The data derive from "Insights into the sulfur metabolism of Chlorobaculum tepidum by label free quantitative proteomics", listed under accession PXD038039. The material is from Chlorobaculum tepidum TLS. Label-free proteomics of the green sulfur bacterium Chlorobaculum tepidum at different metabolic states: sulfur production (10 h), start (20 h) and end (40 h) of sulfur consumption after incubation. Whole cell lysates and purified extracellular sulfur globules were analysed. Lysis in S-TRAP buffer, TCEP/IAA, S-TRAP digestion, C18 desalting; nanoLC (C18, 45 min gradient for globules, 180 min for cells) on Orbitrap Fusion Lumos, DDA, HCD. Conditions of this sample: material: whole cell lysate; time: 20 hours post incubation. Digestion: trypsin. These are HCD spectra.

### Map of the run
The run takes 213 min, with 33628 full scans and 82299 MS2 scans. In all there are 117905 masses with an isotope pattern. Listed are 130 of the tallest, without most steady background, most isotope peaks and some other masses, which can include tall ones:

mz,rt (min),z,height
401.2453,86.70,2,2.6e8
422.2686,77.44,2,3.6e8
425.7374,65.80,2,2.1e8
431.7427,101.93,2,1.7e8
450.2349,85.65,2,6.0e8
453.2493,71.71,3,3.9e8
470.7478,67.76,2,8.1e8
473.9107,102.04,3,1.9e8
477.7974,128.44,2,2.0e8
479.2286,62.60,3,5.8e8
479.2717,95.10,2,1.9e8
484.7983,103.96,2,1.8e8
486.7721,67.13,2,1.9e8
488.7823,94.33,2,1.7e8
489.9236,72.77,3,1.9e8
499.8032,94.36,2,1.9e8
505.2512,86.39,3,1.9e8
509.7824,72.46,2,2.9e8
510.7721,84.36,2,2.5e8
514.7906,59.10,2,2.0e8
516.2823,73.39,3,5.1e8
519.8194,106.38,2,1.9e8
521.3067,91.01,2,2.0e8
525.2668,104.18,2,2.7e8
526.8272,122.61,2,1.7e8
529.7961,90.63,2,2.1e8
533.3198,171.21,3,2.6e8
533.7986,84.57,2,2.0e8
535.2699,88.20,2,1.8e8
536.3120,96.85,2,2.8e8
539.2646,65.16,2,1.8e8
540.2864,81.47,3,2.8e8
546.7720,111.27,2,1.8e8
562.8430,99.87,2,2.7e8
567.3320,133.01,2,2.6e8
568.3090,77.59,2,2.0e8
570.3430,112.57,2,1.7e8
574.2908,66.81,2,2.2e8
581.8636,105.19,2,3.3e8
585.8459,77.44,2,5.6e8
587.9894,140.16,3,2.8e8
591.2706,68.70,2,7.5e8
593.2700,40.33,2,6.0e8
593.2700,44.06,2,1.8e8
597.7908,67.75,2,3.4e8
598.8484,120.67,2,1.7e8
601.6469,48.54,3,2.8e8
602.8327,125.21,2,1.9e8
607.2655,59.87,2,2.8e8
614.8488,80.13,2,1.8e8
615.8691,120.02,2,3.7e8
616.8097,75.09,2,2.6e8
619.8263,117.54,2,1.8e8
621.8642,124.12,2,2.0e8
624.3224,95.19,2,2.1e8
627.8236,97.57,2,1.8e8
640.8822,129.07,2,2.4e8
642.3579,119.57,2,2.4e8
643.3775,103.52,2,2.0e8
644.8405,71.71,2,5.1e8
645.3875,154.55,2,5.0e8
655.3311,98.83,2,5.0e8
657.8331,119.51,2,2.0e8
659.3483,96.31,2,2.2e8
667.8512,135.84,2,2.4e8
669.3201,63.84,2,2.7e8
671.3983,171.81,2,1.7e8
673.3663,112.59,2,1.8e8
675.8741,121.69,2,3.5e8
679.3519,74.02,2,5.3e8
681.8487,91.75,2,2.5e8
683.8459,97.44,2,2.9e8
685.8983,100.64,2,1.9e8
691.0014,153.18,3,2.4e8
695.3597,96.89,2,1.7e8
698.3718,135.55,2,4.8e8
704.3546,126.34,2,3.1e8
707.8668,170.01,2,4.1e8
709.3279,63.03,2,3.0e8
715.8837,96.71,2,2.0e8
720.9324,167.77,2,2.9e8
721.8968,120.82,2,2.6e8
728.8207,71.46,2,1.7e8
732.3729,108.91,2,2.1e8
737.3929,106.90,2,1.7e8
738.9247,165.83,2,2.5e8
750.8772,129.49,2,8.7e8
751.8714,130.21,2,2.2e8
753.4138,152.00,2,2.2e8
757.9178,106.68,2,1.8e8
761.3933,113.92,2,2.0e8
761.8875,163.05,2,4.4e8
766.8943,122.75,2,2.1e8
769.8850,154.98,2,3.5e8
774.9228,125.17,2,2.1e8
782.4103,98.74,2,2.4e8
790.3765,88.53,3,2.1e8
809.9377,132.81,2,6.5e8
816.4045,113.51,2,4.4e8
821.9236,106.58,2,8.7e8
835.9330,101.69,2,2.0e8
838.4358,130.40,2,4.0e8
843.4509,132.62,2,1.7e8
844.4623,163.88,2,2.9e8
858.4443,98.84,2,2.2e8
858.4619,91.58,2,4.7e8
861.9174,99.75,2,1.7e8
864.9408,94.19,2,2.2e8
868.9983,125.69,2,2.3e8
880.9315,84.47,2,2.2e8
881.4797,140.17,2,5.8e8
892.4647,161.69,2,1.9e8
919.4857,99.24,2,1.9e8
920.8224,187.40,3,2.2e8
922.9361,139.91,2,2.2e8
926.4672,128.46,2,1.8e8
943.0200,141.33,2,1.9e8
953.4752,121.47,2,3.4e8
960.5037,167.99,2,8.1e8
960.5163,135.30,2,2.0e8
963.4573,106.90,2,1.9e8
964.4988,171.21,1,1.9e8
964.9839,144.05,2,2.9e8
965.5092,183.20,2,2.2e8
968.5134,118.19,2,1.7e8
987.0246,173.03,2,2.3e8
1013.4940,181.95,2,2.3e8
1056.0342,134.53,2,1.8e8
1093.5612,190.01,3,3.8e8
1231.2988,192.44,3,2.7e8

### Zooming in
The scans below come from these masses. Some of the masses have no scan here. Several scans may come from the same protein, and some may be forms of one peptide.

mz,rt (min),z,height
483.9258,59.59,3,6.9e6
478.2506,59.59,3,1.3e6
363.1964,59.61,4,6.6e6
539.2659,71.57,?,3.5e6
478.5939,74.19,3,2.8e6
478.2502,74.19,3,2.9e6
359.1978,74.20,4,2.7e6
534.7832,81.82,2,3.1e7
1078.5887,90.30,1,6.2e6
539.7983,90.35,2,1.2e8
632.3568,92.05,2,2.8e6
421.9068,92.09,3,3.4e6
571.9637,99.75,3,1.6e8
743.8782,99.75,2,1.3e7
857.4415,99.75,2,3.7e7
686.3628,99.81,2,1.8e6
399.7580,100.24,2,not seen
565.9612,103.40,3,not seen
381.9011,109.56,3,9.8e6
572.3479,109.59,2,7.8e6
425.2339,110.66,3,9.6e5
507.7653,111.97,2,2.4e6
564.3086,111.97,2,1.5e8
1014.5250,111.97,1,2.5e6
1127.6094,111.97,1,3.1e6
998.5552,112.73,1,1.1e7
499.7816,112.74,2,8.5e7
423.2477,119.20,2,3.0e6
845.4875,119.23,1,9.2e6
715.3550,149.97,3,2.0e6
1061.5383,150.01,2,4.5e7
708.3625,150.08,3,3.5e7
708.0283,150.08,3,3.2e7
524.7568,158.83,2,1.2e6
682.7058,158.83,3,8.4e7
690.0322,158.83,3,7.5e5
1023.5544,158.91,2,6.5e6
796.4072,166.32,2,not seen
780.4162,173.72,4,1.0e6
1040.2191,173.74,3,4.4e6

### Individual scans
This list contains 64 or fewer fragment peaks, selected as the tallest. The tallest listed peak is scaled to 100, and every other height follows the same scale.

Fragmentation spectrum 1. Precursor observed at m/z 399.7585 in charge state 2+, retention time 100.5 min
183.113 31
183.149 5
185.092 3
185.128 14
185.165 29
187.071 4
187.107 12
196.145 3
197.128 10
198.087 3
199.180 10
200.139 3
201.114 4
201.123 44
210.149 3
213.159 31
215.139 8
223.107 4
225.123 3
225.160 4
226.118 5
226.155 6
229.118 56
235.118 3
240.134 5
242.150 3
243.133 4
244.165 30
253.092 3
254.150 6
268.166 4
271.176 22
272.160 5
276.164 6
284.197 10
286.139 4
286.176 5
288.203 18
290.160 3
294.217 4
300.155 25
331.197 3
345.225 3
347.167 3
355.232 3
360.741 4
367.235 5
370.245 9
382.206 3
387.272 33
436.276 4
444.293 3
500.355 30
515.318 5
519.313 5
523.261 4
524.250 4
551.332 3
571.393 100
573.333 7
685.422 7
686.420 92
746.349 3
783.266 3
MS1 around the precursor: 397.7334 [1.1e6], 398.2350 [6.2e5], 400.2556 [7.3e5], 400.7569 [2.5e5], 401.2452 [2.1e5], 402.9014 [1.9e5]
Interpretation: LGIALSPK (confidence 90%)
Marked peaks: {"y2": 244.165, "y3": 331.197, "y5": 515.318, "y7": 685.422, "b3": 284.197, "b4": 355.232, "y2-H2O": 226.155}
Probable second peptide in the scan: LDALVLR/2 at m/z 400.26, with b2 229.118, y2 288.203, b3 300.155, y3 387.272, y4 500.355, y5 571.393, y6 686.420

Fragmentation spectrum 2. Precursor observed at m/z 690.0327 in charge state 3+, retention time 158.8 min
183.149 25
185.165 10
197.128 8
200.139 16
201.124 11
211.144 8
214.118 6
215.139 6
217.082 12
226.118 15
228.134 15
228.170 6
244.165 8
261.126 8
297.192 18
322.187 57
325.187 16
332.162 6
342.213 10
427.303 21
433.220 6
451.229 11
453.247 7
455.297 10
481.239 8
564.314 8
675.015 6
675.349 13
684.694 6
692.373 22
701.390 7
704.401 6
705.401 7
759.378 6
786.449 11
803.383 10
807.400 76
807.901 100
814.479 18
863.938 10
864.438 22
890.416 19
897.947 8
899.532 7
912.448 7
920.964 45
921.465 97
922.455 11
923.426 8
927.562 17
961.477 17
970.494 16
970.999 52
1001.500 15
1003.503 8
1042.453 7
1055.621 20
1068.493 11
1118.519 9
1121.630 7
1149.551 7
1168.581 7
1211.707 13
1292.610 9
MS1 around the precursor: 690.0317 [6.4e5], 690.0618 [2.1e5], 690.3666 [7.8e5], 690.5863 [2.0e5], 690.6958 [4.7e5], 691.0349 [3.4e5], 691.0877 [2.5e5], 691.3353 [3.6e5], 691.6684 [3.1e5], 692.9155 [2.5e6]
Interpretation: unknown

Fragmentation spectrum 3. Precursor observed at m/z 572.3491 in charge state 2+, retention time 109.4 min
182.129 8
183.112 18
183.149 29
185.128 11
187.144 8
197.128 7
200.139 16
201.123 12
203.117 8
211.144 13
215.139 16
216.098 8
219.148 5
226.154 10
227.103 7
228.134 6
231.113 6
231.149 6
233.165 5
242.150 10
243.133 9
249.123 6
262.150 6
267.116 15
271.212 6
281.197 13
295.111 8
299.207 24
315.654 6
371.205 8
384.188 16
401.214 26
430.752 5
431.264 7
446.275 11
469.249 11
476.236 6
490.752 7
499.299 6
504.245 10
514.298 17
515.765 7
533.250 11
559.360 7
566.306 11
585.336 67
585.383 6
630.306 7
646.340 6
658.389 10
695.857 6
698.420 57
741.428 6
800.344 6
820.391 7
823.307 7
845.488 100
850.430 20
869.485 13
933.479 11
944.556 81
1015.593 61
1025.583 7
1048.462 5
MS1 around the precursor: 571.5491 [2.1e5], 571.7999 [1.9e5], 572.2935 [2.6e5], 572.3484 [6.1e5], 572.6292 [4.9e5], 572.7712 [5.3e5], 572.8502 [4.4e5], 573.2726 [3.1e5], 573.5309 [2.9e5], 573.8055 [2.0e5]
Interpretation: KAVFLAIPER (confidence 99%)
Marked peaks: {"y3": 401.214, "y4": 514.298, "y5": 585.336, "y6": 698.420, "y7": 845.488, "y8": 944.556, "y9": 1015.593, "b2": 200.139, "b3": 299.207, "b4": 446.275, "b5": 559.360, "y3-NH3": 384.188, "y9-H2O 2+": 499.299, "b2-H2O": 182.129, "b2-NH3": 183.112, "b3-H2O": 281.197, "a3": 271.212, "int IP-CO": 183.149, "int LA": 185.128, "int IP": 211.144, "int PE": 227.103, "int AVFL": 431.264}

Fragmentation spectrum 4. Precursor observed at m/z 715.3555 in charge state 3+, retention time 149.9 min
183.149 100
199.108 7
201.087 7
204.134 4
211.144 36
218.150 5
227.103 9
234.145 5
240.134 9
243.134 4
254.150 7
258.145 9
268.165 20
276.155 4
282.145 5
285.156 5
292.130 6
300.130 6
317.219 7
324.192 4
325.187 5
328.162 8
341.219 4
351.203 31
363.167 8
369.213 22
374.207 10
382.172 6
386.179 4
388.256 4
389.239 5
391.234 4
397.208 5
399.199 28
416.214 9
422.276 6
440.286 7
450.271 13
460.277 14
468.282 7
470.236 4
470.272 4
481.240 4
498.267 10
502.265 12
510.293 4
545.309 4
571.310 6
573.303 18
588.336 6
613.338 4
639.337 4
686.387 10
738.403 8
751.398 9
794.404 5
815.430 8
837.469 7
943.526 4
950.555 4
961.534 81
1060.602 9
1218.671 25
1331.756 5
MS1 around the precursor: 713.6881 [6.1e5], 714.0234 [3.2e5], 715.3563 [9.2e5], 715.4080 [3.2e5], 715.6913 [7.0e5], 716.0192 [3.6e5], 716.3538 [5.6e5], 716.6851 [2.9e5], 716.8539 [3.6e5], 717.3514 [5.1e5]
Interpretation: EAVQEPFNEQLVVELYSK, carrying a sodium ion in place of a proton (+21.982 Da) at an undetermined site (confidence 40%); alternatively something unlisted (confidence 60%)
Marked peaks: {"y2": 234.145, "y3": 397.208, "y3 2+": 199.108, "y4": 510.293, "y5": 639.337, "y6": 738.403, "y7": 837.469, "y8": 950.555, "y13 2+": 794.404, "b2": 201.087, "y9-H2O": 1060.602, "b3-H2O": 282.145}

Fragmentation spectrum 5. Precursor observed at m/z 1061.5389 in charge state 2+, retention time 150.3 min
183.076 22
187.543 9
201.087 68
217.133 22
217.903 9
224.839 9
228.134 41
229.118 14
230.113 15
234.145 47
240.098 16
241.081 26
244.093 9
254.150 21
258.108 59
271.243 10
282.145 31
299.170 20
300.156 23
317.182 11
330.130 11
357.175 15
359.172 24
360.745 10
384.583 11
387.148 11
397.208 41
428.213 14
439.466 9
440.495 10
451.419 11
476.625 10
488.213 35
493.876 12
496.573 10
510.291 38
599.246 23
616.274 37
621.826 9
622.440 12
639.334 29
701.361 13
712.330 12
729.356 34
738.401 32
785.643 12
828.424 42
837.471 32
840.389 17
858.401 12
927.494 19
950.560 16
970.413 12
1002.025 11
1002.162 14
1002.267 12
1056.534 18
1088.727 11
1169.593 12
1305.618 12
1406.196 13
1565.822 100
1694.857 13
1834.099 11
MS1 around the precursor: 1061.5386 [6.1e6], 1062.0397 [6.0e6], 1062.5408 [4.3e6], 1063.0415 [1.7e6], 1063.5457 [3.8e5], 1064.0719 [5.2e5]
Interpretation: EAVQEPFNEQLVVELYSK (confidence 99%)
Marked peaks: {"y2": 234.145, "y3": 397.208, "y4": 510.291, "y5": 639.334, "y6": 738.401, "y7": 837.471, "y8": 950.560, "y13": 1565.822, "y14": 1694.857, "b2": 201.087, "b3": 300.156, "b4": 428.213, "b2-H2O": 183.076, "b3-H2O": 282.145, "int AVQ": 299.170, "int VQE": 357.175, "int PFN": 359.172, "int EPFN": 488.213, "int PFNEQ": 616.274, "int PFNEQL": 729.356}

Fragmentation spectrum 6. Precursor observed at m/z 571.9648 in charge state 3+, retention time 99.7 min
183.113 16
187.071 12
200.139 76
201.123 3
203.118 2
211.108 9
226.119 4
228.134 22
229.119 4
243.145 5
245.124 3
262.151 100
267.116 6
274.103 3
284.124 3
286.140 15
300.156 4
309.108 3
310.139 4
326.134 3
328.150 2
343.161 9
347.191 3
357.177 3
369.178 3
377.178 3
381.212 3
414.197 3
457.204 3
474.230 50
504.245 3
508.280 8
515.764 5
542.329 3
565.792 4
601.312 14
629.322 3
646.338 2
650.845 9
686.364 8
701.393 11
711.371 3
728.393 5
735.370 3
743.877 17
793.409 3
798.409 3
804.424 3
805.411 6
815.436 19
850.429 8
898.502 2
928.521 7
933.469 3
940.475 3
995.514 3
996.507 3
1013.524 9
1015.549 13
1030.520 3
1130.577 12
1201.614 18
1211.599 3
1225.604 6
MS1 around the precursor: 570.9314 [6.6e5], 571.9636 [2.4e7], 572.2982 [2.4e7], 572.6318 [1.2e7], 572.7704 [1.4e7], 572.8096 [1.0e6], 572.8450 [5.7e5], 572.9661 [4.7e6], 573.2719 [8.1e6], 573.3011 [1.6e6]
Interpretation: NLDAVADSLNKVPDSR (confidence 99%)
Marked peaks: {"y2": 262.151, "y3": 377.178, "y4": 474.230, "y6": 701.393, "y7": 815.436, "y8": 928.521, "y9": 1015.549, "y9 2+": 508.280, "y10": 1130.577, "y10 2+": 565.792, "y11": 1201.614, "y11 2+": 601.312, "y12 2+": 650.845, "y13 2+": 686.364, "y14 2+": 743.877, "b2": 228.134, "b3": 343.161, "b4": 414.197, "y2-NH3": 245.124, "y4-NH3": 457.204, "y7-NH3": 798.409, "y14-NH3 2+": 735.370, "b2-NH3": 211.108, "b3-NH3": 326.134, "a2": 200.139, "int SL-H2O": 183.113, "int DA": 187.071, "int SL": 201.123, "int LD": 229.119, "int NK": 243.145, "int ADS": 274.103, "int DAV": 286.140, "int LDA": 300.156, "int DAVA": 357.177}
Probable second peptide in the scan: M(ox)FGFAVEAEK/2 at m/z 572.77, with y3 347.191, y6 646.338, y7 793.409, y8 850.429

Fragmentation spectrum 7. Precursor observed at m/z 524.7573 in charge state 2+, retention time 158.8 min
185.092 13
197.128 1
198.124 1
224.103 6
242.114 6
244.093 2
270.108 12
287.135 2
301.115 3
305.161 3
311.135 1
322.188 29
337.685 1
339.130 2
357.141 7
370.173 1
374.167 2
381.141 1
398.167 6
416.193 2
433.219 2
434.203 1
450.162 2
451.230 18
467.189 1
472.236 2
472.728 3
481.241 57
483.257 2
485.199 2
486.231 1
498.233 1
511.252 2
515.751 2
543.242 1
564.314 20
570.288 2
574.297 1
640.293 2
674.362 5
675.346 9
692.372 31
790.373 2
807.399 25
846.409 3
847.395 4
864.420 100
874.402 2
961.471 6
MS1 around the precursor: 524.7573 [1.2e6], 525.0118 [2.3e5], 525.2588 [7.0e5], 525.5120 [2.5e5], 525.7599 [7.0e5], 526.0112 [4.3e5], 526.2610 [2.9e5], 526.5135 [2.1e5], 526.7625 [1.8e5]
Interpretation: SPGDQIEFR (confidence 99%)
Marked peaks: {"y2": 322.188, "y3": 451.230, "y4": 564.314, "y5": 692.372, "y6": 807.399, "y7": 864.420, "y8": 961.471, "y8 2+": 481.241, "b2": 185.092, "b3": 242.114, "b4": 357.141, "b5": 485.199, "b8": 874.402, "y2-NH3": 305.161, "y3-H2O": 433.219, "y3-NH3": 434.203, "y5-H2O": 674.362, "y5-NH3": 675.346, "y5-H2O 2+": 337.685, "y6-NH3": 790.373, "y7-H2O": 846.409, "y7-NH3": 847.395, "y8-H2O 2+": 472.236, "y8-NH3 2+": 472.728, "b3-H2O": 224.103, "b4-H2O": 339.130, "b5-H2O": 467.189, "p-H2O 2+": 515.751, "int DQ": 244.093, "int PGD": 270.108, "int GDQ": 301.115, "int PGDQ": 398.167, "int PGDQI": 511.252, "int PGDQIE": 640.293}

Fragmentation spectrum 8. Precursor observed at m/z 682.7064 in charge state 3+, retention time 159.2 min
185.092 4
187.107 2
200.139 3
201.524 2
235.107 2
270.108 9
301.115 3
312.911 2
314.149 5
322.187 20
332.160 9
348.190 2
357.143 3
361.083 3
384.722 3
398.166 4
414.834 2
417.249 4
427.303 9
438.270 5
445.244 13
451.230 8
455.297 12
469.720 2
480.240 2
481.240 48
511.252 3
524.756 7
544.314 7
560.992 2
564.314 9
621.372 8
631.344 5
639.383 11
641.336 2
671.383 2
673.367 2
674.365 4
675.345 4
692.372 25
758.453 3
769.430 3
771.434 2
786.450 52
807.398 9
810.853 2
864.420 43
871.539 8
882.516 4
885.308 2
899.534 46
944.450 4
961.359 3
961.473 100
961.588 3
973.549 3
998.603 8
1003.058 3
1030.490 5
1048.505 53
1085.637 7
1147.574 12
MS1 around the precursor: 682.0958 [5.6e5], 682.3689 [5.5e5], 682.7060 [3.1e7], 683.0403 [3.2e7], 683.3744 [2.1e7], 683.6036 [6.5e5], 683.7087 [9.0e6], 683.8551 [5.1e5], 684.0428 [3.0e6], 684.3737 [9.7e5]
Compared with scan 7, the neutral mass is about 997.60 Da heavier. The two peak together, so the shorter may have broken off the longer in the ion source. Recurring here: scan 7's y2, y3, y4, y5, y6, y7, y8 and y8 2+.
Interpretation: KVNIPSFLVSPGDQIEFR (confidence 99%)
Marked peaks: {"y2": 322.187, "y3": 451.230, "y4": 564.314, "y5": 692.372, "y6": 807.398, "y7": 864.420, "y8": 961.473, "y8 2+": 481.240, "y9": 1048.505, "y9 2+": 524.756, "y10": 1147.574, "b4": 455.297, "b6": 639.383, "b7": 786.450, "b8": 899.534, "b9": 998.603, "b10": 1085.637, "y5-H2O": 674.365, "y5-NH3": 675.345, "y8-NH3": 944.450, "y9-H2O": 1030.490, "b4-NH3": 438.270, "b6-H2O": 621.372, "b7-NH3": 769.430, "b7-H2O 2+": 384.722, "b8-NH3": 882.516, "a4": 427.303, "a7": 758.453, "a8": 871.539, "int PS": 185.092, "int VS": 187.107, "int SF": 235.107, "int PGD": 270.108, "int GDQ": 301.115, "int PSF-H2O": 314.149, "int PSF": 332.160, "int SFL": 348.190, "int SPGD": 357.143, "int PGDQ": 398.166, "int IPSF": 445.244, "int PGDQI": 511.252, "int PSFLV": 544.314, "int PSFLVS": 631.344}

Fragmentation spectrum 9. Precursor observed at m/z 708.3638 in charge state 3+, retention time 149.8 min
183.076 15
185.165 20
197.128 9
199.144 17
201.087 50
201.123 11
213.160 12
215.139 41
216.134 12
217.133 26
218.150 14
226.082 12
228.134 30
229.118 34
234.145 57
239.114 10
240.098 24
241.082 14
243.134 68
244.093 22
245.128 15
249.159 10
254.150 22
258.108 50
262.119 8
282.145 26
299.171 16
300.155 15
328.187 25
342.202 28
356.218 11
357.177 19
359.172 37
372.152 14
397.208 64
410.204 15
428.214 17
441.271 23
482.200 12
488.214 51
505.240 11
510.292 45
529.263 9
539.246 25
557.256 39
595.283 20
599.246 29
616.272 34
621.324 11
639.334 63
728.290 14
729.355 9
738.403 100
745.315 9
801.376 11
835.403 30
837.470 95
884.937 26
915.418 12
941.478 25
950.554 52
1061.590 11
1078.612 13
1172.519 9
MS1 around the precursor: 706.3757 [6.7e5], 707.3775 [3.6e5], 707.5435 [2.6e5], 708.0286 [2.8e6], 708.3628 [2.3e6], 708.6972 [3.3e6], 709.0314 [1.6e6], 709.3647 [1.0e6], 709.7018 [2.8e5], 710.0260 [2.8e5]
Interpretation: EAVQEPFNEQLVVELYSK via the M+1 peak (confidence 99%)
Marked peaks: {"y2": 234.145, "y3": 397.208, "y4": 510.292, "y5": 639.334, "y6": 738.403, "y7": 837.470, "y8": 950.554, "y9": 1078.612, "b2": 201.087, "b3": 300.155, "b4": 428.214, "b5": 557.256, "b7": 801.376, "b8": 915.418, "b10": 1172.519, "y2-H2O": 216.134, "y5-H2O": 621.324, "y9-NH3": 1061.590, "b2-H2O": 183.076, "b3-H2O": 282.145, "b4-H2O": 410.204, "b5-H2O": 539.246, "a5": 529.263, "int LV-CO": 185.165, "int VV": 199.144, "int VE-CO": 201.123, "int LV": 213.160, "int EL-CO": 215.139, "int PF-CO": 217.133, "int NE-H2O": 226.082, "int VQ": 228.134, "int VE": 229.118, "int QE-H2O": 240.098, "int EL": 243.134, "int NE": 244.093, "int PF": 245.128, "int QE": 258.108, "int FN": 262.119, "int AVQ": 299.171, "int VVE": 328.187, "int VEL": 342.202, "int VQE": 357.177, "int PFN": 359.172, "int NEQ": 372.152, "int LVVE": 441.271, "int EPFN": 488.214, "int PFNEQ": 616.272, "int PFNEQL": 729.355}

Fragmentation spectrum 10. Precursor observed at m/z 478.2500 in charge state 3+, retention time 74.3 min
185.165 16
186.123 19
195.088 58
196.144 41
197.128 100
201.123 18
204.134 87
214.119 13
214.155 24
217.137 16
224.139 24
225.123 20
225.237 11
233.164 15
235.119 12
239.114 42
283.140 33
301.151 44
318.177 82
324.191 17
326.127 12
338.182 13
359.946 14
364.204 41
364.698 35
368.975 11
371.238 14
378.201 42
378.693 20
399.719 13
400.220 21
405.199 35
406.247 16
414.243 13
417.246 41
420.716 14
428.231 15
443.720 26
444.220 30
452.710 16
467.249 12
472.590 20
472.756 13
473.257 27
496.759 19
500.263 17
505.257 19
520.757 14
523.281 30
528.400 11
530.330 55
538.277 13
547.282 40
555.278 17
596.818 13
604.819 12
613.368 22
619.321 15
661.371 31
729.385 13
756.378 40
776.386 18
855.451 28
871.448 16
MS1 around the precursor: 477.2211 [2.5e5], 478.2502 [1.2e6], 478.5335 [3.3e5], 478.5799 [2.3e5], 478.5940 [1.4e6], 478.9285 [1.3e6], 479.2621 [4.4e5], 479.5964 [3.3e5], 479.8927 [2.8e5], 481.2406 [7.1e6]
Interpretation: (pyro)-QLVTHGHM(ox)LVNGK (confidence 99%)
Marked peaks: {"y2": 204.134, "y3": 318.177, "y4": 417.246, "y5": 530.330, "y8": 871.448, "y10 2+": 555.278, "y11 2+": 604.819, "b2": 225.123, "b3": 324.191, "b6": 619.321, "b7": 756.378, "b7 2+": 378.693, "y2-H2O": 186.123, "y3-NH3": 301.151, "y4-NH3": 400.220, "y6-CH4SO": 613.368, "y10-CH4SO 2+": 523.281, "a2": 197.128, "int VTH": 338.182}

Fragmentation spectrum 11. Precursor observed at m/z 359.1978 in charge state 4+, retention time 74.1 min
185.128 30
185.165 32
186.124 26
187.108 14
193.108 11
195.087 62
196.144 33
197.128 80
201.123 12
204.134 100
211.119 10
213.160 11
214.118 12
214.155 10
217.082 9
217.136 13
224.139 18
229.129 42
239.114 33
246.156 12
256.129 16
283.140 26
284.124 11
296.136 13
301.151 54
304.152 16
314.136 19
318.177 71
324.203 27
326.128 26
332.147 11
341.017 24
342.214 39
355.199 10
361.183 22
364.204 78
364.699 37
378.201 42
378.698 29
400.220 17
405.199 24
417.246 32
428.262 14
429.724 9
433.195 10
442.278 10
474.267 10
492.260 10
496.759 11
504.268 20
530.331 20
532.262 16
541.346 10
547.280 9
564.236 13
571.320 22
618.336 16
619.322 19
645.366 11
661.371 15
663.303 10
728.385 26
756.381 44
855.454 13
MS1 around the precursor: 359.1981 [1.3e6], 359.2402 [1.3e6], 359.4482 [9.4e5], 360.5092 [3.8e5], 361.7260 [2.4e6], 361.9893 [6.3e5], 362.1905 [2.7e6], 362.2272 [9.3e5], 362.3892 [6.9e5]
Relative to scan 10, this peptide measures about 1.03 Da heavier. The peaks in common include that scan's y2, y3, y4 and y5.
Interpretation: QLVTHGHMLVNGK (confidence 99%)
Marked peaks: {"y2": 204.134, "y3": 318.177, "y4": 417.246, "y5": 530.331, "y6": 661.371, "y8": 855.454, "y9 2+": 496.759, "y10 2+": 547.280, "y2-H2O": 186.124, "y2-NH3": 187.108, "y3-NH3": 301.151, "y4-NH3": 400.220, "b2-H2O": 224.139, "b6-H2O": 618.336, "b6-NH3": 619.322, "b7-NH3": 756.381, "b7-H2O 2+": 378.201, "b7-NH3 2+": 378.698, "a2": 214.155, "int THG": 296.136, "int GHM": 326.128, "int HGH": 332.147, "int THGH": 433.195}

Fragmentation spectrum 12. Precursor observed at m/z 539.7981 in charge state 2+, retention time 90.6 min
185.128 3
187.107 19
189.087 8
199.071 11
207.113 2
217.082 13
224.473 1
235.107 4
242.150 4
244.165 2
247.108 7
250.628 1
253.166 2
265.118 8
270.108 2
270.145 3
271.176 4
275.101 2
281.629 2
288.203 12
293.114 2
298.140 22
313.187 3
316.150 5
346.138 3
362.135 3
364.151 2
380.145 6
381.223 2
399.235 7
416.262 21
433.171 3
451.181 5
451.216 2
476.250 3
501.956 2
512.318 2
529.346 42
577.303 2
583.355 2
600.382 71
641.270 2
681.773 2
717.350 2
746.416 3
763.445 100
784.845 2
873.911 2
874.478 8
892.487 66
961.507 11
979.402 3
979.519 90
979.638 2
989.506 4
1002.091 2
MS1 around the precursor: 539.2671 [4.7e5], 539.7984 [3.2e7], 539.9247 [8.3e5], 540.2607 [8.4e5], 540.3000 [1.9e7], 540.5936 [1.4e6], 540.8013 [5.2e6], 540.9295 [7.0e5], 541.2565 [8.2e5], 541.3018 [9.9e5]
Interpretation: VSEYALQLR (confidence 99%)
Marked peaks: {"y2": 288.203, "y3": 416.262, "y4": 529.346, "y5": 600.382, "y6": 763.445, "y7": 892.487, "y8": 979.519, "b2": 187.107, "b3": 316.150, "y2-NH3": 271.176, "y3-NH3": 399.235, "y4-NH3": 512.318, "y5-NH3": 583.355, "y6-NH3": 746.416, "y7-H2O": 874.478, "y8-H2O": 961.507, "b3-H2O": 298.140, "int AL": 185.128, "int SE-CO": 189.087, "int SE-H2O": 199.071, "int YA-CO": 207.113, "int SE": 217.082, "int YA": 235.107, "int LQ": 242.150, "int EY-CO": 265.118, "int EY-H2O": 275.101, "int EY": 293.114, "int ALQ": 313.187, "int EYA-H2O": 346.138, "int SEY-H2O": 362.135, "int EYA": 364.151, "int SEY": 380.145, "int SEYA": 451.181, "int YALQ": 476.250}

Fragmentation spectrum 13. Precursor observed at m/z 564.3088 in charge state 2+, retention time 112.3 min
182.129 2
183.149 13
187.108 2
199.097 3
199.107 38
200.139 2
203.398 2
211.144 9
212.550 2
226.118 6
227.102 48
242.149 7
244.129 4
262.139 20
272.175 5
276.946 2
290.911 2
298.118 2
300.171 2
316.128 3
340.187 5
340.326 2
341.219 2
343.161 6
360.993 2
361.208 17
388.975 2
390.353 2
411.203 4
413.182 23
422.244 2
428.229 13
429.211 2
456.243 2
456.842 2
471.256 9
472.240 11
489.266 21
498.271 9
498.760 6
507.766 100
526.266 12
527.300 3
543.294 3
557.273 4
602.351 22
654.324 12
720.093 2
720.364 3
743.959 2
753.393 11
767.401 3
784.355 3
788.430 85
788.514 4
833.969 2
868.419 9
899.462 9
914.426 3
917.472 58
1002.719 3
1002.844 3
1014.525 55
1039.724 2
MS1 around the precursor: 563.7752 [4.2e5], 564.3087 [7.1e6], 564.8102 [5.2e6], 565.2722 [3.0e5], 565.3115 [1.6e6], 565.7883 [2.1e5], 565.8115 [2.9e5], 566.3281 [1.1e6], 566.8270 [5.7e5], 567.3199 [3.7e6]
Interpretation: IPEWIQVDK (confidence 99%)
Marked peaks: {"y2": 262.139, "y3": 361.208, "y4": 489.266, "y5": 602.351, "y6": 788.430, "y7": 917.472, "y8": 1014.525, "y8 2+": 507.766, "b2": 211.144, "b3": 340.187, "b4": 526.266, "b6": 767.401, "y2-H2O": 244.129, "y4-H2O": 471.256, "y4-NH3": 472.240, "y7-H2O": 899.462, "y8-H2O 2+": 498.760, "a2": 183.149, "a4": 498.271, "int PE-CO": 199.107, "int PE": 227.102, "int IQ": 242.149, "int WI-CO": 272.175, "int EW-H2O": 298.118, "int WI": 300.171, "int EW": 316.128, "int IQV": 341.219, "int QVD": 343.161, "int EWI-H2O": 411.203, "int PEW": 413.182, "int WIQ": 428.229, "int EWI": 429.211, "int IQVD": 456.243, "int WIQV": 527.300, "int EWIQ": 557.273, "int PEWIQ": 654.324, "int PEWIQV": 753.393}

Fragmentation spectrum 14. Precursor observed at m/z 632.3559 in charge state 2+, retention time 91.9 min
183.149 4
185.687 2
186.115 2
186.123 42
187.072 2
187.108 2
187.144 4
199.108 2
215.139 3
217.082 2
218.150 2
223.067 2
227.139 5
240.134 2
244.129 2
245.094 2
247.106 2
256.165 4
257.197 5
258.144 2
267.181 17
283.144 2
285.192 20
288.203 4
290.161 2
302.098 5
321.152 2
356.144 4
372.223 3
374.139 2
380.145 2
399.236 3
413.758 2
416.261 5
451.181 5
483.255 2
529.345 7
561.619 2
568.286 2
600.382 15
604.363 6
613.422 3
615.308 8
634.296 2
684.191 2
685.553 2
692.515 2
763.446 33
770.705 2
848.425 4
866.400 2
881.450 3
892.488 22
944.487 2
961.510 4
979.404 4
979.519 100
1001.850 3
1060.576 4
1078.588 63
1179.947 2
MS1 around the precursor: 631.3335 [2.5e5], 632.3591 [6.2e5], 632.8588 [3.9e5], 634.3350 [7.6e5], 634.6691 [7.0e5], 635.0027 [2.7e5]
Against scan 12, the neutral mass is about 185.12 Da heavier. Recurring here: scan 12's y2, y3, y4, y5, y6, y7 and y8. Shifted by that mass: that scan's b2 to 372.223 (b4 here).
Interpretation: GKVSEYALQLR (confidence 99%)
Marked peaks: {"y2": 288.203, "y3": 416.261, "y4": 529.345, "y5": 600.382, "y6": 763.446, "y7": 892.488, "y8": 979.519, "y9": 1078.588, "b2": 186.123, "b3": 285.192, "b4": 372.223, "y3-NH3": 399.236, "y8-H2O": 961.510, "y9-H2O": 1060.576, "b3-H2O": 267.181, "b5-H2O": 483.255, "a3": 257.197, "int VS": 187.108, "int SE": 217.082, "int SEY": 380.145, "int SEYA": 451.181}

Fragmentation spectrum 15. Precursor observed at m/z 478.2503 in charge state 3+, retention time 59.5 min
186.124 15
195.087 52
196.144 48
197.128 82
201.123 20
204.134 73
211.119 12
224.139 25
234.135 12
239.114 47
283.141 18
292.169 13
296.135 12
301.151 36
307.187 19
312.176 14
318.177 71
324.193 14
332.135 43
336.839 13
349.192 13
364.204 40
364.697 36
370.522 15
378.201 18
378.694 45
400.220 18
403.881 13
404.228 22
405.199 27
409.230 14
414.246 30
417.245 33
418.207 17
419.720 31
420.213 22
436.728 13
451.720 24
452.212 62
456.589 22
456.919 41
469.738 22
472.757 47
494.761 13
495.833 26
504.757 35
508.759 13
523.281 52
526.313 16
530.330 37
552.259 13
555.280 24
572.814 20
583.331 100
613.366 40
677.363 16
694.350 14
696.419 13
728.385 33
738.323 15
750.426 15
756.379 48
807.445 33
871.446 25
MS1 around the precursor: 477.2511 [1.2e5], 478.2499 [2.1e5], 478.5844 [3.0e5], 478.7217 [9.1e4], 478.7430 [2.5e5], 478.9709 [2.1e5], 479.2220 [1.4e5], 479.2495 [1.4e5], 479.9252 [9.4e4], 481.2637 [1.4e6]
Same precursor as scan 10, but 15 min earlier. Recurring here: scan 10's b7, b7 2+, y2, y3, y4, y5, y8 and y10 2+.
Interpretation: (pyro)-QLVTHGHM(ox)LVNGK (confidence 99%)
Marked peaks: {"y2": 204.134, "y3": 318.177, "y4": 417.245, "y5": 530.330, "y6": 677.363, "y8": 871.446, "y9 2+": 504.757, "y10 2+": 555.280, "y10 3+": 370.522, "b3": 324.193, "b7": 756.379, "b7 2+": 378.694, "b8 2+": 452.212, "b9 2+": 508.759, "y2-H2O": 186.124, "y3-NH3": 301.151, "y4-NH3": 400.220, "y6-CH4SO": 613.366, "y7-CH4SO": 750.426, "y8-CH4SO": 807.445, "y9-CH4SO 2+": 472.757, "y10-CH4SO 2+": 523.281, "a2": 197.128, "a7": 728.385, "p-CH4SO 3+": 456.919, "int THG": 296.135}

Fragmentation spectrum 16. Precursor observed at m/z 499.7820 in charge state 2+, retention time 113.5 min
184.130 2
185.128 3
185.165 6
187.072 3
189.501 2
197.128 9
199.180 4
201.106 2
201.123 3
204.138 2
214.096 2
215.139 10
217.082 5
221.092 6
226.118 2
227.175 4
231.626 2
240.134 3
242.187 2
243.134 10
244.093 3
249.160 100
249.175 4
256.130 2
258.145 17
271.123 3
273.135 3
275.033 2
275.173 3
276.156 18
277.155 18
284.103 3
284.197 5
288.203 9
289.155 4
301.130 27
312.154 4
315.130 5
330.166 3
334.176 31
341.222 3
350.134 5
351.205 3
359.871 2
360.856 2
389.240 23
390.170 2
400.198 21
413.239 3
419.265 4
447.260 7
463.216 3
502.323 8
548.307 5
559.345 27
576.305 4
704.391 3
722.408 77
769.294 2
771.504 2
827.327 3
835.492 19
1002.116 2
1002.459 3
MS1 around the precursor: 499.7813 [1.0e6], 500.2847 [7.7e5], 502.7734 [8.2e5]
Interpretation: YLYGILEK (confidence 99%)
Marked peaks: {"y2": 276.156, "y3": 389.240, "y4": 502.323, "y5": 559.345, "y6": 722.408, "y7": 835.492, "b2": 277.155, "y2-H2O": 258.145, "y6-H2O": 704.391, "a2": 249.160, "int IL-CO": 199.180, "int LE-CO": 215.139, "int YG": 221.092, "int IL": 227.175, "int LE": 243.134, "int GIL": 284.197, "int LYG": 334.176, "int GILE": 413.239, "int LYGI": 447.260}

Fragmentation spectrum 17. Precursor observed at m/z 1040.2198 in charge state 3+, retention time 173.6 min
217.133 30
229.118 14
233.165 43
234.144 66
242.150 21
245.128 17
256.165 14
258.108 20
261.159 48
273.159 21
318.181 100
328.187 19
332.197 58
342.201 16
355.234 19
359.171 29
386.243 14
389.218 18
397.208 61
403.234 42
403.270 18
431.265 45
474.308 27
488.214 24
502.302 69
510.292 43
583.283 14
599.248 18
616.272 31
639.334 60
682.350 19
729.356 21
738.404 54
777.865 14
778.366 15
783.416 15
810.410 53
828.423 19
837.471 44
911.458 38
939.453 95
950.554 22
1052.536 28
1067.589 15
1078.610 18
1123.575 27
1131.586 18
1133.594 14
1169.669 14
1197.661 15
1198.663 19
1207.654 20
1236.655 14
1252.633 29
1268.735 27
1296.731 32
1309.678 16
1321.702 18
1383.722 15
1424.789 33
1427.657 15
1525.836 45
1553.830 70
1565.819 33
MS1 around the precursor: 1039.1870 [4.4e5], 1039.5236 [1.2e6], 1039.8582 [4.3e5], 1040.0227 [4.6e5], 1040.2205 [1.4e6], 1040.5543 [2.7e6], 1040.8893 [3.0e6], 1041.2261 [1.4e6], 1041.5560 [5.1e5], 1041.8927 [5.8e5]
Against scan 5, the neutral mass is about 996.57 Da heavier. The peaks in common include scan 5's y2, y3, y4, y5, y6, y7, y8 and y13. Shifted by that mass: that scan's b2 to 1197.661 (b11 here), b3 to 1296.731 (b12 here), b4 to 1424.789 (b13 here).
Interpretation: AVFLAIPEREAVQEPFNEQLVVELYSK (confidence 99%)
Marked peaks: {"y2": 234.144, "y3": 397.208, "y4": 510.292, "y5": 639.334, "y6": 738.404, "y7": 837.471, "y8": 950.554, "y9": 1078.610, "y10": 1207.654, "y11": 1321.702, "y13": 1565.819, "y13 2+": 783.416, "y21 2+": 1252.633, "b3": 318.181, "b4": 431.265, "b5": 502.302, "b11": 1197.661, "b12": 1296.731, "b13": 1424.789, "b14": 1553.830, "y18-H2O 2+": 1052.536, "a4": 403.270, "a5": 474.308, "a11": 1169.669, "a12": 1268.735, "a14": 1525.836, "int PF-CO": 217.133, "int VE": 229.118, "int FL-CO": 233.165, "int QL": 242.150, "int PF": 245.128, "int QE": 258.108, "int FL": 261.159, "int VVE": 328.187, "int FLA": 332.197, "int VEL": 342.201, "int PFN": 359.171, "int EPFN": 488.214, "int PEREA": 583.283, "int PFNEQ": 616.272, "int PEREAV": 682.350, "int PFNEQL": 729.356, "b11 isotope": 1198.663}

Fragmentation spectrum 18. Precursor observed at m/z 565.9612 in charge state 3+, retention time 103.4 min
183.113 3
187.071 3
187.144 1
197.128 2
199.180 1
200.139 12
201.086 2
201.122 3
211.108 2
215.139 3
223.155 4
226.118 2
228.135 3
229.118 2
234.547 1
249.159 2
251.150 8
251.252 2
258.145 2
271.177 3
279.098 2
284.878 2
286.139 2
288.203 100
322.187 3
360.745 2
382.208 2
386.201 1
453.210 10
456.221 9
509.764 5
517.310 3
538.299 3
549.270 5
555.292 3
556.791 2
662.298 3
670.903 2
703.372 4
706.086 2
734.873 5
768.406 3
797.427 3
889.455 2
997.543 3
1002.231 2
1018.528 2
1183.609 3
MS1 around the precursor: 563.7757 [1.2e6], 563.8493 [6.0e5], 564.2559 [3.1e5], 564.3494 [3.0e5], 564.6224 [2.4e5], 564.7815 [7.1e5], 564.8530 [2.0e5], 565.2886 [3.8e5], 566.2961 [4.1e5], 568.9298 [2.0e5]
Interpretation: NLDAVADSLNKVPD(-h2o)SR (confidence 25%); alternatively NLDAVADSLNKVPDS(-h2o)R (confidence 15%); alternatively something unlisted (confidence 60%)
Marked peaks (best match): {"y4": 456.221, "y5": 555.292, "y7": 797.427, "y9": 997.543, "y10 2+": 556.791, "y11": 1183.609, "y14 2+": 734.873, "b2": 228.135, "b2-NH3": 211.108, "a2": 200.139}

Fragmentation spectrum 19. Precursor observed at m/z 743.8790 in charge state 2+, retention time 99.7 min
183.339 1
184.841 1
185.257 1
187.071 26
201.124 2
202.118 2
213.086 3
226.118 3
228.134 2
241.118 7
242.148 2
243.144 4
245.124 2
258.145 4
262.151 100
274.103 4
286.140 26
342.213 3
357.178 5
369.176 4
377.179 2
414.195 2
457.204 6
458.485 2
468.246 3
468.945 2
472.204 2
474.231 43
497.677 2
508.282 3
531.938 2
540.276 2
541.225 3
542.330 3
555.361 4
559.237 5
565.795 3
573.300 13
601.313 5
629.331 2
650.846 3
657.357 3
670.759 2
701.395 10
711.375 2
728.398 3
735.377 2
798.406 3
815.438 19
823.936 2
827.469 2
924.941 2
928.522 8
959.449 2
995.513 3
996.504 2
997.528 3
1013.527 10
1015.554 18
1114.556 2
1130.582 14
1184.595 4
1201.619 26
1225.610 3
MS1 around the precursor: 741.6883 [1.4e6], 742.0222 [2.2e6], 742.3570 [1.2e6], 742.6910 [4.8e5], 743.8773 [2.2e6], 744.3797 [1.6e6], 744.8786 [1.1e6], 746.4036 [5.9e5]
Against scan 6, this peptide measures about 227.13 Da lighter. The two peak together, so the shorter may have broken off the longer in the ion source. Recurring here: scan 6's y8, y9, y9 2+, y10, y10 2+, y11, y11 2+ and y12 2+. Moved by the same mass: scan 6's b4 to 187.071 (b2 here).
Interpretation: DAVADSLNKVPDSR (confidence 99%)
Marked peaks: {"y2": 262.151, "y3": 377.179, "y4": 474.231, "y5": 573.300, "y6": 701.395, "y7": 815.438, "y8": 928.522, "y9": 1015.554, "y9 2+": 508.282, "y10": 1130.582, "y10 2+": 565.795, "y11": 1201.619, "y11 2+": 601.313, "y12 2+": 650.846, "b2": 187.071, "b3": 286.140, "b4": 357.178, "b5": 472.204, "b6": 559.237, "b10": 1013.527, "b12": 1225.610, "y2-NH3": 245.124, "y4-NH3": 457.204, "y7-NH3": 798.406, "y11-NH3": 1184.595, "b6-H2O": 541.225, "b10-H2O": 995.513, "b10-NH3": 996.504, "a3": 258.145, "int SL": 201.124, "int PD": 213.086, "int LN": 228.134, "int AVA": 242.148, "int NK": 243.144, "int ADS": 274.103, "int NKV": 342.213}

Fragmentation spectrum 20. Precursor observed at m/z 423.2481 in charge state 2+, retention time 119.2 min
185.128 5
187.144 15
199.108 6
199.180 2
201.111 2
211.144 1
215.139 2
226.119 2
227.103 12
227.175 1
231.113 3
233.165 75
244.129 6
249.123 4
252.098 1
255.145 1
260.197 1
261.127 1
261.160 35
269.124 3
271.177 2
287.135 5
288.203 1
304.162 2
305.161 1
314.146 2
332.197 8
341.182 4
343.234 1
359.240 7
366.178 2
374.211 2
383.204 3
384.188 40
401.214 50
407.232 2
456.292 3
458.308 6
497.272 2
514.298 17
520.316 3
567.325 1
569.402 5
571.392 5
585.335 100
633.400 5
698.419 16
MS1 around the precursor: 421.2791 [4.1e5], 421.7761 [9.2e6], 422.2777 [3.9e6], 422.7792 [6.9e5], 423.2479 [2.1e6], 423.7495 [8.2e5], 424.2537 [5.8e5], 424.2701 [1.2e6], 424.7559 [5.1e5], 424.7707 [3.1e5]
Relative to scan 3, the neutral mass is about 298.20 Da lighter. The peaks in common include scan 3's y3, y4, y5 and y6. Shifted by that mass: that scan's b5 to 261.160 (b2 here).
Interpretation: FLAIPER (confidence 99%)
Marked peaks: {"y2": 304.162, "y3": 401.214, "y4": 514.298, "y5": 585.335, "y6": 698.419, "b2": 261.160, "b3": 332.197, "y2-NH3": 287.135, "y3-H2O": 383.204, "y3-NH3": 384.188, "y4-NH3": 497.272, "y5-H2O": 567.325, "a2": 233.165, "int LA": 185.128, "int PE-CO": 199.108, "int IP": 211.144, "int PE": 227.103}

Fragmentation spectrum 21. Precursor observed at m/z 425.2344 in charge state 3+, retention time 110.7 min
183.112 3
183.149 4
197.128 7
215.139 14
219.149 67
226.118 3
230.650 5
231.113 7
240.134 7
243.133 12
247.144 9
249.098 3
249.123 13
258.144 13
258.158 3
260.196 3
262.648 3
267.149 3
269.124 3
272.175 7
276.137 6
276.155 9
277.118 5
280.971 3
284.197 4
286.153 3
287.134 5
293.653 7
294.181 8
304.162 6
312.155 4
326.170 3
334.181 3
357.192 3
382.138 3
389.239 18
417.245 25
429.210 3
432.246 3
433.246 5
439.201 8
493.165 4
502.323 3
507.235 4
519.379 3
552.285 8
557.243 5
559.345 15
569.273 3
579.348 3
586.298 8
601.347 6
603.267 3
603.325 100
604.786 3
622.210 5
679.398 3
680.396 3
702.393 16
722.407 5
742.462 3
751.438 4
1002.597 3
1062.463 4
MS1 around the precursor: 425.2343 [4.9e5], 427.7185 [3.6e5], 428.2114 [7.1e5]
Compared with scan 16, the neutral mass is about 275.13 Da heavier. The peaks in common include scan 16's y2, y3, y4, y5 and y6. Shifted by that mass: that scan's b2 to 552.285 (b4 here).
Interpretation: M(ox)KYLYGILEK (confidence 99%)
Marked peaks: {"y2": 276.155, "y3": 389.239, "y4": 502.323, "y5": 559.345, "y6": 722.407, "b2": 276.137, "b3": 439.201, "b4": 552.285, "y2-H2O": 258.144}

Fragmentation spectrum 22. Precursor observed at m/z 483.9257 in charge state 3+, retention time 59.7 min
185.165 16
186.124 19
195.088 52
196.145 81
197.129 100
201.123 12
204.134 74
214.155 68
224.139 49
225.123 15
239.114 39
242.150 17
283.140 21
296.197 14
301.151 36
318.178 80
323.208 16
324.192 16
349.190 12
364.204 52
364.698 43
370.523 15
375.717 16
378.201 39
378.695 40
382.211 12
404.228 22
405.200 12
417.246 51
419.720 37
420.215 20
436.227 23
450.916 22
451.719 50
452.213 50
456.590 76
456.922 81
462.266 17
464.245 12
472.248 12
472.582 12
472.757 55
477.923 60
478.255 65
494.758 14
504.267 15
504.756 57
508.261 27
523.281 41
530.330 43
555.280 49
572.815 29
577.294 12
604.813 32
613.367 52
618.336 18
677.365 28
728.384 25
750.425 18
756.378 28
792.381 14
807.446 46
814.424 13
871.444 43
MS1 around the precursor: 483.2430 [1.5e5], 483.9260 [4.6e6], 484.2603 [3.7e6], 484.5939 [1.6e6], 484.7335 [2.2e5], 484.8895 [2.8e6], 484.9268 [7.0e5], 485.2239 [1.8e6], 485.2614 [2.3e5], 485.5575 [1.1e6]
Compared with scan 11, the neutral mass is about 15.99 Da heavier. Recurring here: that scan's y2, y3, y4 and y5. Shifted by that mass, divided by the ion's charge: that scan's y6 to 677.365, y8 to 871.444, y9 2+ to 504.756, y10 2+ to 555.280.
Interpretation: QLVTHGHM(ox)LVNGK (confidence 99%)
Marked peaks: {"y2": 204.134, "y3": 318.178, "y4": 417.246, "y5": 530.330, "y6": 677.365, "y7": 814.424, "y8": 871.444, "y8 2+": 436.227, "y9 2+": 504.756, "y10 2+": 555.280, "y10 3+": 370.523, "y11 2+": 604.813, "b2": 242.150, "y2-H2O": 186.124, "y3-NH3": 301.151, "y6-CH4SO": 613.367, "y7-CH4SO": 750.425, "y8-CH4SO": 807.446, "y8-CH4SO 2+": 404.228, "y9-CH4SO 2+": 472.757, "y10-CH4SO 2+": 523.281, "y11-CH4SO 2+": 572.815, "b2-H2O": 224.139, "b2-NH3": 225.123, "b3-H2O": 323.208, "b3-NH3": 324.192, "b6-H2O": 618.336, "b7-NH3": 756.378, "b7-H2O 2+": 378.201, "b7-NH3 2+": 378.695, "b8-H2O 2+": 451.719, "b8-NH3 2+": 452.213, "b9-H2O 2+": 508.261, "a2": 214.155, "p-H2O 3+": 477.923, "p-NH3 3+": 478.255, "int HG": 195.088, "int VT": 201.123, "int TH": 239.114}

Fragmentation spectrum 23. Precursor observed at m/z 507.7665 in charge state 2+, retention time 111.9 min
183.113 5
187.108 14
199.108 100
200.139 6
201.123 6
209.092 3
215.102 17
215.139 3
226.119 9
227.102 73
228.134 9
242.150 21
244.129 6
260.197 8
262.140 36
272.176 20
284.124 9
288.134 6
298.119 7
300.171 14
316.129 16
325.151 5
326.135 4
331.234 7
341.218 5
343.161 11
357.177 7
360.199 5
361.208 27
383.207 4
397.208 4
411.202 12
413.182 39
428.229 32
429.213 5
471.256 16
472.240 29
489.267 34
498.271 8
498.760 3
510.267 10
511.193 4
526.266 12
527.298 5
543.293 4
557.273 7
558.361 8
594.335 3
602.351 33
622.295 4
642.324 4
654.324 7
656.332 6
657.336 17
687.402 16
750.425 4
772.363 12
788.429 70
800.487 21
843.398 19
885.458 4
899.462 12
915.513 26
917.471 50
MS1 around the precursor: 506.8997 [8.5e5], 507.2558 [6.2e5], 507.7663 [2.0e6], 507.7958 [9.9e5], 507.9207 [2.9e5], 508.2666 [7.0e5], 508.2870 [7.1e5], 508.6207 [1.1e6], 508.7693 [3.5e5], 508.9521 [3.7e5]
Relative to scan 13, the neutral mass is about 113.08 Da lighter. The two peak together, so the shorter may have broken off the longer in the ion source. Shared peaks include scan 13's y2, y3, y4, y5, y6 and y7. Shifted by that mass: that scan's b3 to 227.102 (b2 here), b4 to 413.182 (b3 here), b6 to 654.324 (b5 here).
Interpretation: PEWIQVDK (confidence 99%)
Marked peaks: {"y2": 262.140, "y3": 361.208, "y4": 489.267, "y5": 602.351, "y6": 788.429, "y7": 917.471, "b2": 227.102, "b3": 413.182, "b4": 526.266, "b5": 654.324, "y2-H2O": 244.129, "y4-H2O": 471.256, "y4-NH3": 472.240, "y7-H2O": 899.462, "b2-H2O": 209.092, "a2": 199.108, "a4": 498.271, "p-H2O 2+": 498.760, "int VD-CO": 187.108, "int QV-CO": 200.139, "int VD": 215.102, "int QV": 228.134, "int IQ": 242.150, "int WI-CO": 272.176, "int EW-CO": 288.134, "int EW-H2O": 298.119, "int WI": 300.171, "int EW": 316.129, "int IQV": 341.218, "int QVD": 343.161, "int EWI-H2O": 411.202, "int WIQ": 428.229, "int EWI": 429.213, "int WIQV": 527.298, "int EWIQ": 557.273}

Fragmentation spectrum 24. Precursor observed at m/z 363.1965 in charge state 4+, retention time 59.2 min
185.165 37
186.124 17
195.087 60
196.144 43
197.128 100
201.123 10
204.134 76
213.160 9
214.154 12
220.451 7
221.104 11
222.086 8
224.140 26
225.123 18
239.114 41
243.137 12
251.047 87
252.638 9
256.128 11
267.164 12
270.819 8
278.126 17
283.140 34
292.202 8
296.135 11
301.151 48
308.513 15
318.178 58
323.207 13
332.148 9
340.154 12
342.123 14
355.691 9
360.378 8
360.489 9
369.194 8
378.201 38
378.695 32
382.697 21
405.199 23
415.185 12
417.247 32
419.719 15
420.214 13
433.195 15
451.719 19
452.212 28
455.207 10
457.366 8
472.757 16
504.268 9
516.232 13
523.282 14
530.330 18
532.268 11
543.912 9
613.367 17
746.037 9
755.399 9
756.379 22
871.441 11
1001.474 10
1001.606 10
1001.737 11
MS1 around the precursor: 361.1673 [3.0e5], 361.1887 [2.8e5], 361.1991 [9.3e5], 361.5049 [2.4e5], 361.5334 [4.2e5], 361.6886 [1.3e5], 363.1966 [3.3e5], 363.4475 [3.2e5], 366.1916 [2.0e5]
Same neutral mass as scan 22, at another charge. Recurring here: scan 22's y2, y3, y4, y5 and y8.
Interpretation: QLVTHGHM(ox)LVNGK (confidence 90%)
Marked peaks: {"y2": 204.134, "y3": 318.178, "y4": 417.247, "y5": 530.330, "y8": 871.441, "b10 3+": 378.201, "y2-H2O": 186.124, "y3-NH3": 301.151, "y6-CH4SO": 613.367, "b2-H2O": 224.140, "b2-NH3": 225.123, "b3-H2O": 323.207, "b7-H2O": 755.399, "b7-NH3": 756.379, "b7-NH3 2+": 378.695, "b8-H2O 2+": 451.719, "b8-NH3 2+": 452.212, "a2": 214.154, "int THG-H2O": 278.126, "int THG": 296.135, "int HGH": 332.148, "int GHM(ox)": 342.123, "int THGH": 433.195, "int GHM(ox)L": 455.207}

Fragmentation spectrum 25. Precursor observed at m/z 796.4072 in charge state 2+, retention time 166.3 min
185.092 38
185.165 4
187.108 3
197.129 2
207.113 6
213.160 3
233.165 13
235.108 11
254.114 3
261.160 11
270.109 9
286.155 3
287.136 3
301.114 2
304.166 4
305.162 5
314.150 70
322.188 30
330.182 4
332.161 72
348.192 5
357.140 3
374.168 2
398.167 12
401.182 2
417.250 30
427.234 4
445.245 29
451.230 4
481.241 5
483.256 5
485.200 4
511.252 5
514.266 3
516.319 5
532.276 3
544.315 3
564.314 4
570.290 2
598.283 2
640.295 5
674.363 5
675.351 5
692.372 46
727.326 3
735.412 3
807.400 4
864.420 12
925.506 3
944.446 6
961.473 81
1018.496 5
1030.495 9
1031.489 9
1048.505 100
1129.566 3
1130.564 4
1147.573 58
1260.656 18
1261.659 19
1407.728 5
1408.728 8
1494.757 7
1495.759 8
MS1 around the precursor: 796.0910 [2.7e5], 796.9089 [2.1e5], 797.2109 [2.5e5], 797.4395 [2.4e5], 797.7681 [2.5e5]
Compared with scan 8, this peptide measures about 454.30 Da lighter. The peaks in common include that scan's y4, y5, y6, y7, y8, y8 2+, y9 and y10. Moved by the same mass: scan 8's b7 to 332.161 (b3 here), b8 to 445.245 (b4 here), b9 to 544.315 (b5 here).
Interpretation: PSFLVSPGDQIEFR (confidence 99%)
Marked peaks: {"y2": 322.188, "y3": 451.230, "y4": 564.314, "y5": 692.372, "y6": 807.400, "y7": 864.420, "y8": 961.473, "y8 2+": 481.241, "y9": 1048.505, "y10": 1147.573, "y11": 1260.656, "y12": 1407.728, "y13": 1494.757, "b2": 185.092, "b3": 332.161, "b4": 445.245, "b5": 544.315, "y2-NH3": 305.162, "y5-H2O": 674.363, "y5-NH3": 675.351, "y8-NH3": 944.446, "y9-H2O": 1030.495, "y10-H2O": 1129.566, "b3-H2O": 314.150, "b4-H2O": 427.234, "a3": 304.166, "a4": 417.250, "a5": 516.319, "int LV-CO": 185.165, "int VS": 187.108, "int SF-CO": 207.113, "int LV": 213.160, "int FL-CO": 233.165, "int SF": 235.108, "int FL": 261.160, "int PGD": 270.109, "int GDQ": 301.114, "int SFL-H2O": 330.182, "int SFL": 348.192, "int SPGD": 357.140, "int PGDQ": 398.167, "int PGDQI": 511.252, "int PGDQIE": 640.295, "y9-H2O isotope": 1031.489, "y10-H2O isotope": 1130.564, "y11 isotope": 1261.659, "y12 isotope": 1408.728, "y13 isotope": 1495.759}

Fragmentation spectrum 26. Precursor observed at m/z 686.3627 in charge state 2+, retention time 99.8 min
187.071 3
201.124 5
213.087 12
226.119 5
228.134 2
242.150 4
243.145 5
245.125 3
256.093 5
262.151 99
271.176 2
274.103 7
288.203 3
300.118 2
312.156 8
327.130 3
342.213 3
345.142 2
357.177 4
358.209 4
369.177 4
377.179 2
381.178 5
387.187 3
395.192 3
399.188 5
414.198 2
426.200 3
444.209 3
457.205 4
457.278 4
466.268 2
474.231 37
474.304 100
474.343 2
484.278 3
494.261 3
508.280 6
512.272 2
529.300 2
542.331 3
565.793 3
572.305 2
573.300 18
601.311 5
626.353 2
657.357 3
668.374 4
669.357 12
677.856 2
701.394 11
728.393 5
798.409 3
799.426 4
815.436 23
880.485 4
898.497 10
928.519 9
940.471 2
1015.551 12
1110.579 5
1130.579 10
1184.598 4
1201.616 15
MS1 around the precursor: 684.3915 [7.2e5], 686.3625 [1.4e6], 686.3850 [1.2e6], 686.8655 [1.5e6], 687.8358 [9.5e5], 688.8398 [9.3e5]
Compared with scan 19, this peptide measures about 115.03 Da lighter. The peaks in common include that scan's y7, y8, y9, y9 2+, y10, y10 2+, y11 and y11 2+. Moved by the same mass: that scan's b4 to 242.150 (b3 here), b5 to 357.177 (b4 here), b6 to 444.209 (b5 here), b10 to 898.497 (b9 here), b12 to 1110.579 (b11 here).
Interpretation: AVADSLNKVPDSR (confidence 99%)
Marked peaks: {"y2": 262.151, "y3": 377.179, "y4": 474.231, "y5": 573.300, "y6": 701.394, "y7": 815.436, "y8": 928.519, "y9": 1015.551, "y9 2+": 508.280, "y10": 1130.579, "y10 2+": 565.793, "y11": 1201.616, "y11 2+": 601.311, "b3": 242.150, "b4": 357.177, "b5": 444.209, "b8": 799.426, "b9": 898.497, "b11": 1110.579, "y2-NH3": 245.125, "y4-NH3": 457.205, "y7-NH3": 798.409, "y11-NH3": 1184.598, "b5-H2O": 426.200, "b9-H2O": 880.485, "p-NH3 2+": 677.856, "int AD": 187.071, "int SL": 201.124, "int PD": 213.087, "int LN": 228.134, "int NK": 243.145, "int ADS-H2O": 256.093, "int ADS": 274.103, "int PDS": 300.118, "int VPD": 312.156, "int NKV": 342.213, "int ADSL": 387.187, "int VPDS": 399.188}

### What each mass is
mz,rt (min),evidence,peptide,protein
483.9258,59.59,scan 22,QLVTHGHM(ox)LVNGK,rpsD
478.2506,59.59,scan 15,(pyro)-QLVTHGHM(ox)LVNGK,rpsD
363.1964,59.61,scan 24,QLVTHGHM(ox)LVNGK,rpsD
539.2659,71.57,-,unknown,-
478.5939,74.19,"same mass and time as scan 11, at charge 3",QLVTHGHMLVNGK,rpsD
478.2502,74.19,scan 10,(pyro)-QLVTHGHM(ox)LVNGK,rpsD
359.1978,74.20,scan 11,QLVTHGHMLVNGK,rpsD
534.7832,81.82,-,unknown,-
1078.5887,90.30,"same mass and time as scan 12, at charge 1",VSEYALQLR,rpsD
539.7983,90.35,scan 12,VSEYALQLR,rpsD
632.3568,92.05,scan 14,GKVSEYALQLR,rpsD
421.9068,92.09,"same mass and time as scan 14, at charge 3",GKVSEYALQLR,rpsD
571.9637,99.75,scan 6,NLDAVADSLNKVPDSR,rpsD
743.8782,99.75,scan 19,DAVADSLNKVPDSR,rpsD
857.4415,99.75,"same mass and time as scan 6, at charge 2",NLDAVADSLNKVPDSR,rpsD
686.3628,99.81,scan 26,AVADSLNKVPDSR,rpsD
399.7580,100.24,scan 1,LGIALSPK,rpsD
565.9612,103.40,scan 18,NLDAVADSLNKVPD(-h2o)SR (only a guess),"rpsD, if the peptide is right"
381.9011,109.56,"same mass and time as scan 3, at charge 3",KAVFLAIPER,rpsD
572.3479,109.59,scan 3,KAVFLAIPER,rpsD
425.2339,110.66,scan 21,M(ox)KYLYGILEK,rpsD
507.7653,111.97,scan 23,PEWIQVDK,rpsD
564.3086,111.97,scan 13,IPEWIQVDK,rpsD
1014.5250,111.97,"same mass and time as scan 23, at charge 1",PEWIQVDK,rpsD
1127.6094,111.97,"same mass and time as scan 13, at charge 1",IPEWIQVDK,rpsD
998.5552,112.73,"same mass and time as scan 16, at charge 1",YLYGILEK,rpsD
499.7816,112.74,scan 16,YLYGILEK,rpsD
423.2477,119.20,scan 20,FLAIPER,rpsD
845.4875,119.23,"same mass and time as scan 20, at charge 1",FLAIPER,rpsD
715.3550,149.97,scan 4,EAVQEPFNEQLVVELYSK with a sodium ion in place of a proton (+21.982 Da) (unlocalised) (only a guess),"rpsD, if the peptide is right"
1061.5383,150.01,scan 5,EAVQEPFNEQLVVELYSK,rpsD
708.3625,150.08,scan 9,EAVQEPFNEQLVVELYSK via the M+1 peak,rpsD
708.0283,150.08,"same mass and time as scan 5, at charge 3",EAVQEPFNEQLVVELYSK,rpsD
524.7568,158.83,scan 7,SPGDQIEFR,rpsD
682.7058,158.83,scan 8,KVNIPSFLVSPGDQIEFR,rpsD
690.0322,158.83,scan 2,unknown,-
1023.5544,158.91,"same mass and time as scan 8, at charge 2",KVNIPSFLVSPGDQIEFR,rpsD
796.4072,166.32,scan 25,PSFLVSPGDQIEFR,rpsD
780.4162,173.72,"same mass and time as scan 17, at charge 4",AVFLAIPEREAVQEPFNEQLVVELYSK,rpsD
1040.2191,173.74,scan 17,AVFLAIPEREAVQEPFNEQLVVELYSK,rpsD

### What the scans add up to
- Scans 1, 3, 5, 6, 7, 8, 9, 10, 11, 12, 13, 14, 15, 16, 17, 19, 20, 21, 22, 23, 24, 25 and 26: 18 peptides of Small ribosomal subunit protein uS4 (rpsD, P59129). These scans cover residues 15-22, 43-53, 58-67, 113-143, 148-172 and 176-203 of its 203 residues. Scans 4 and 18 may belong here too.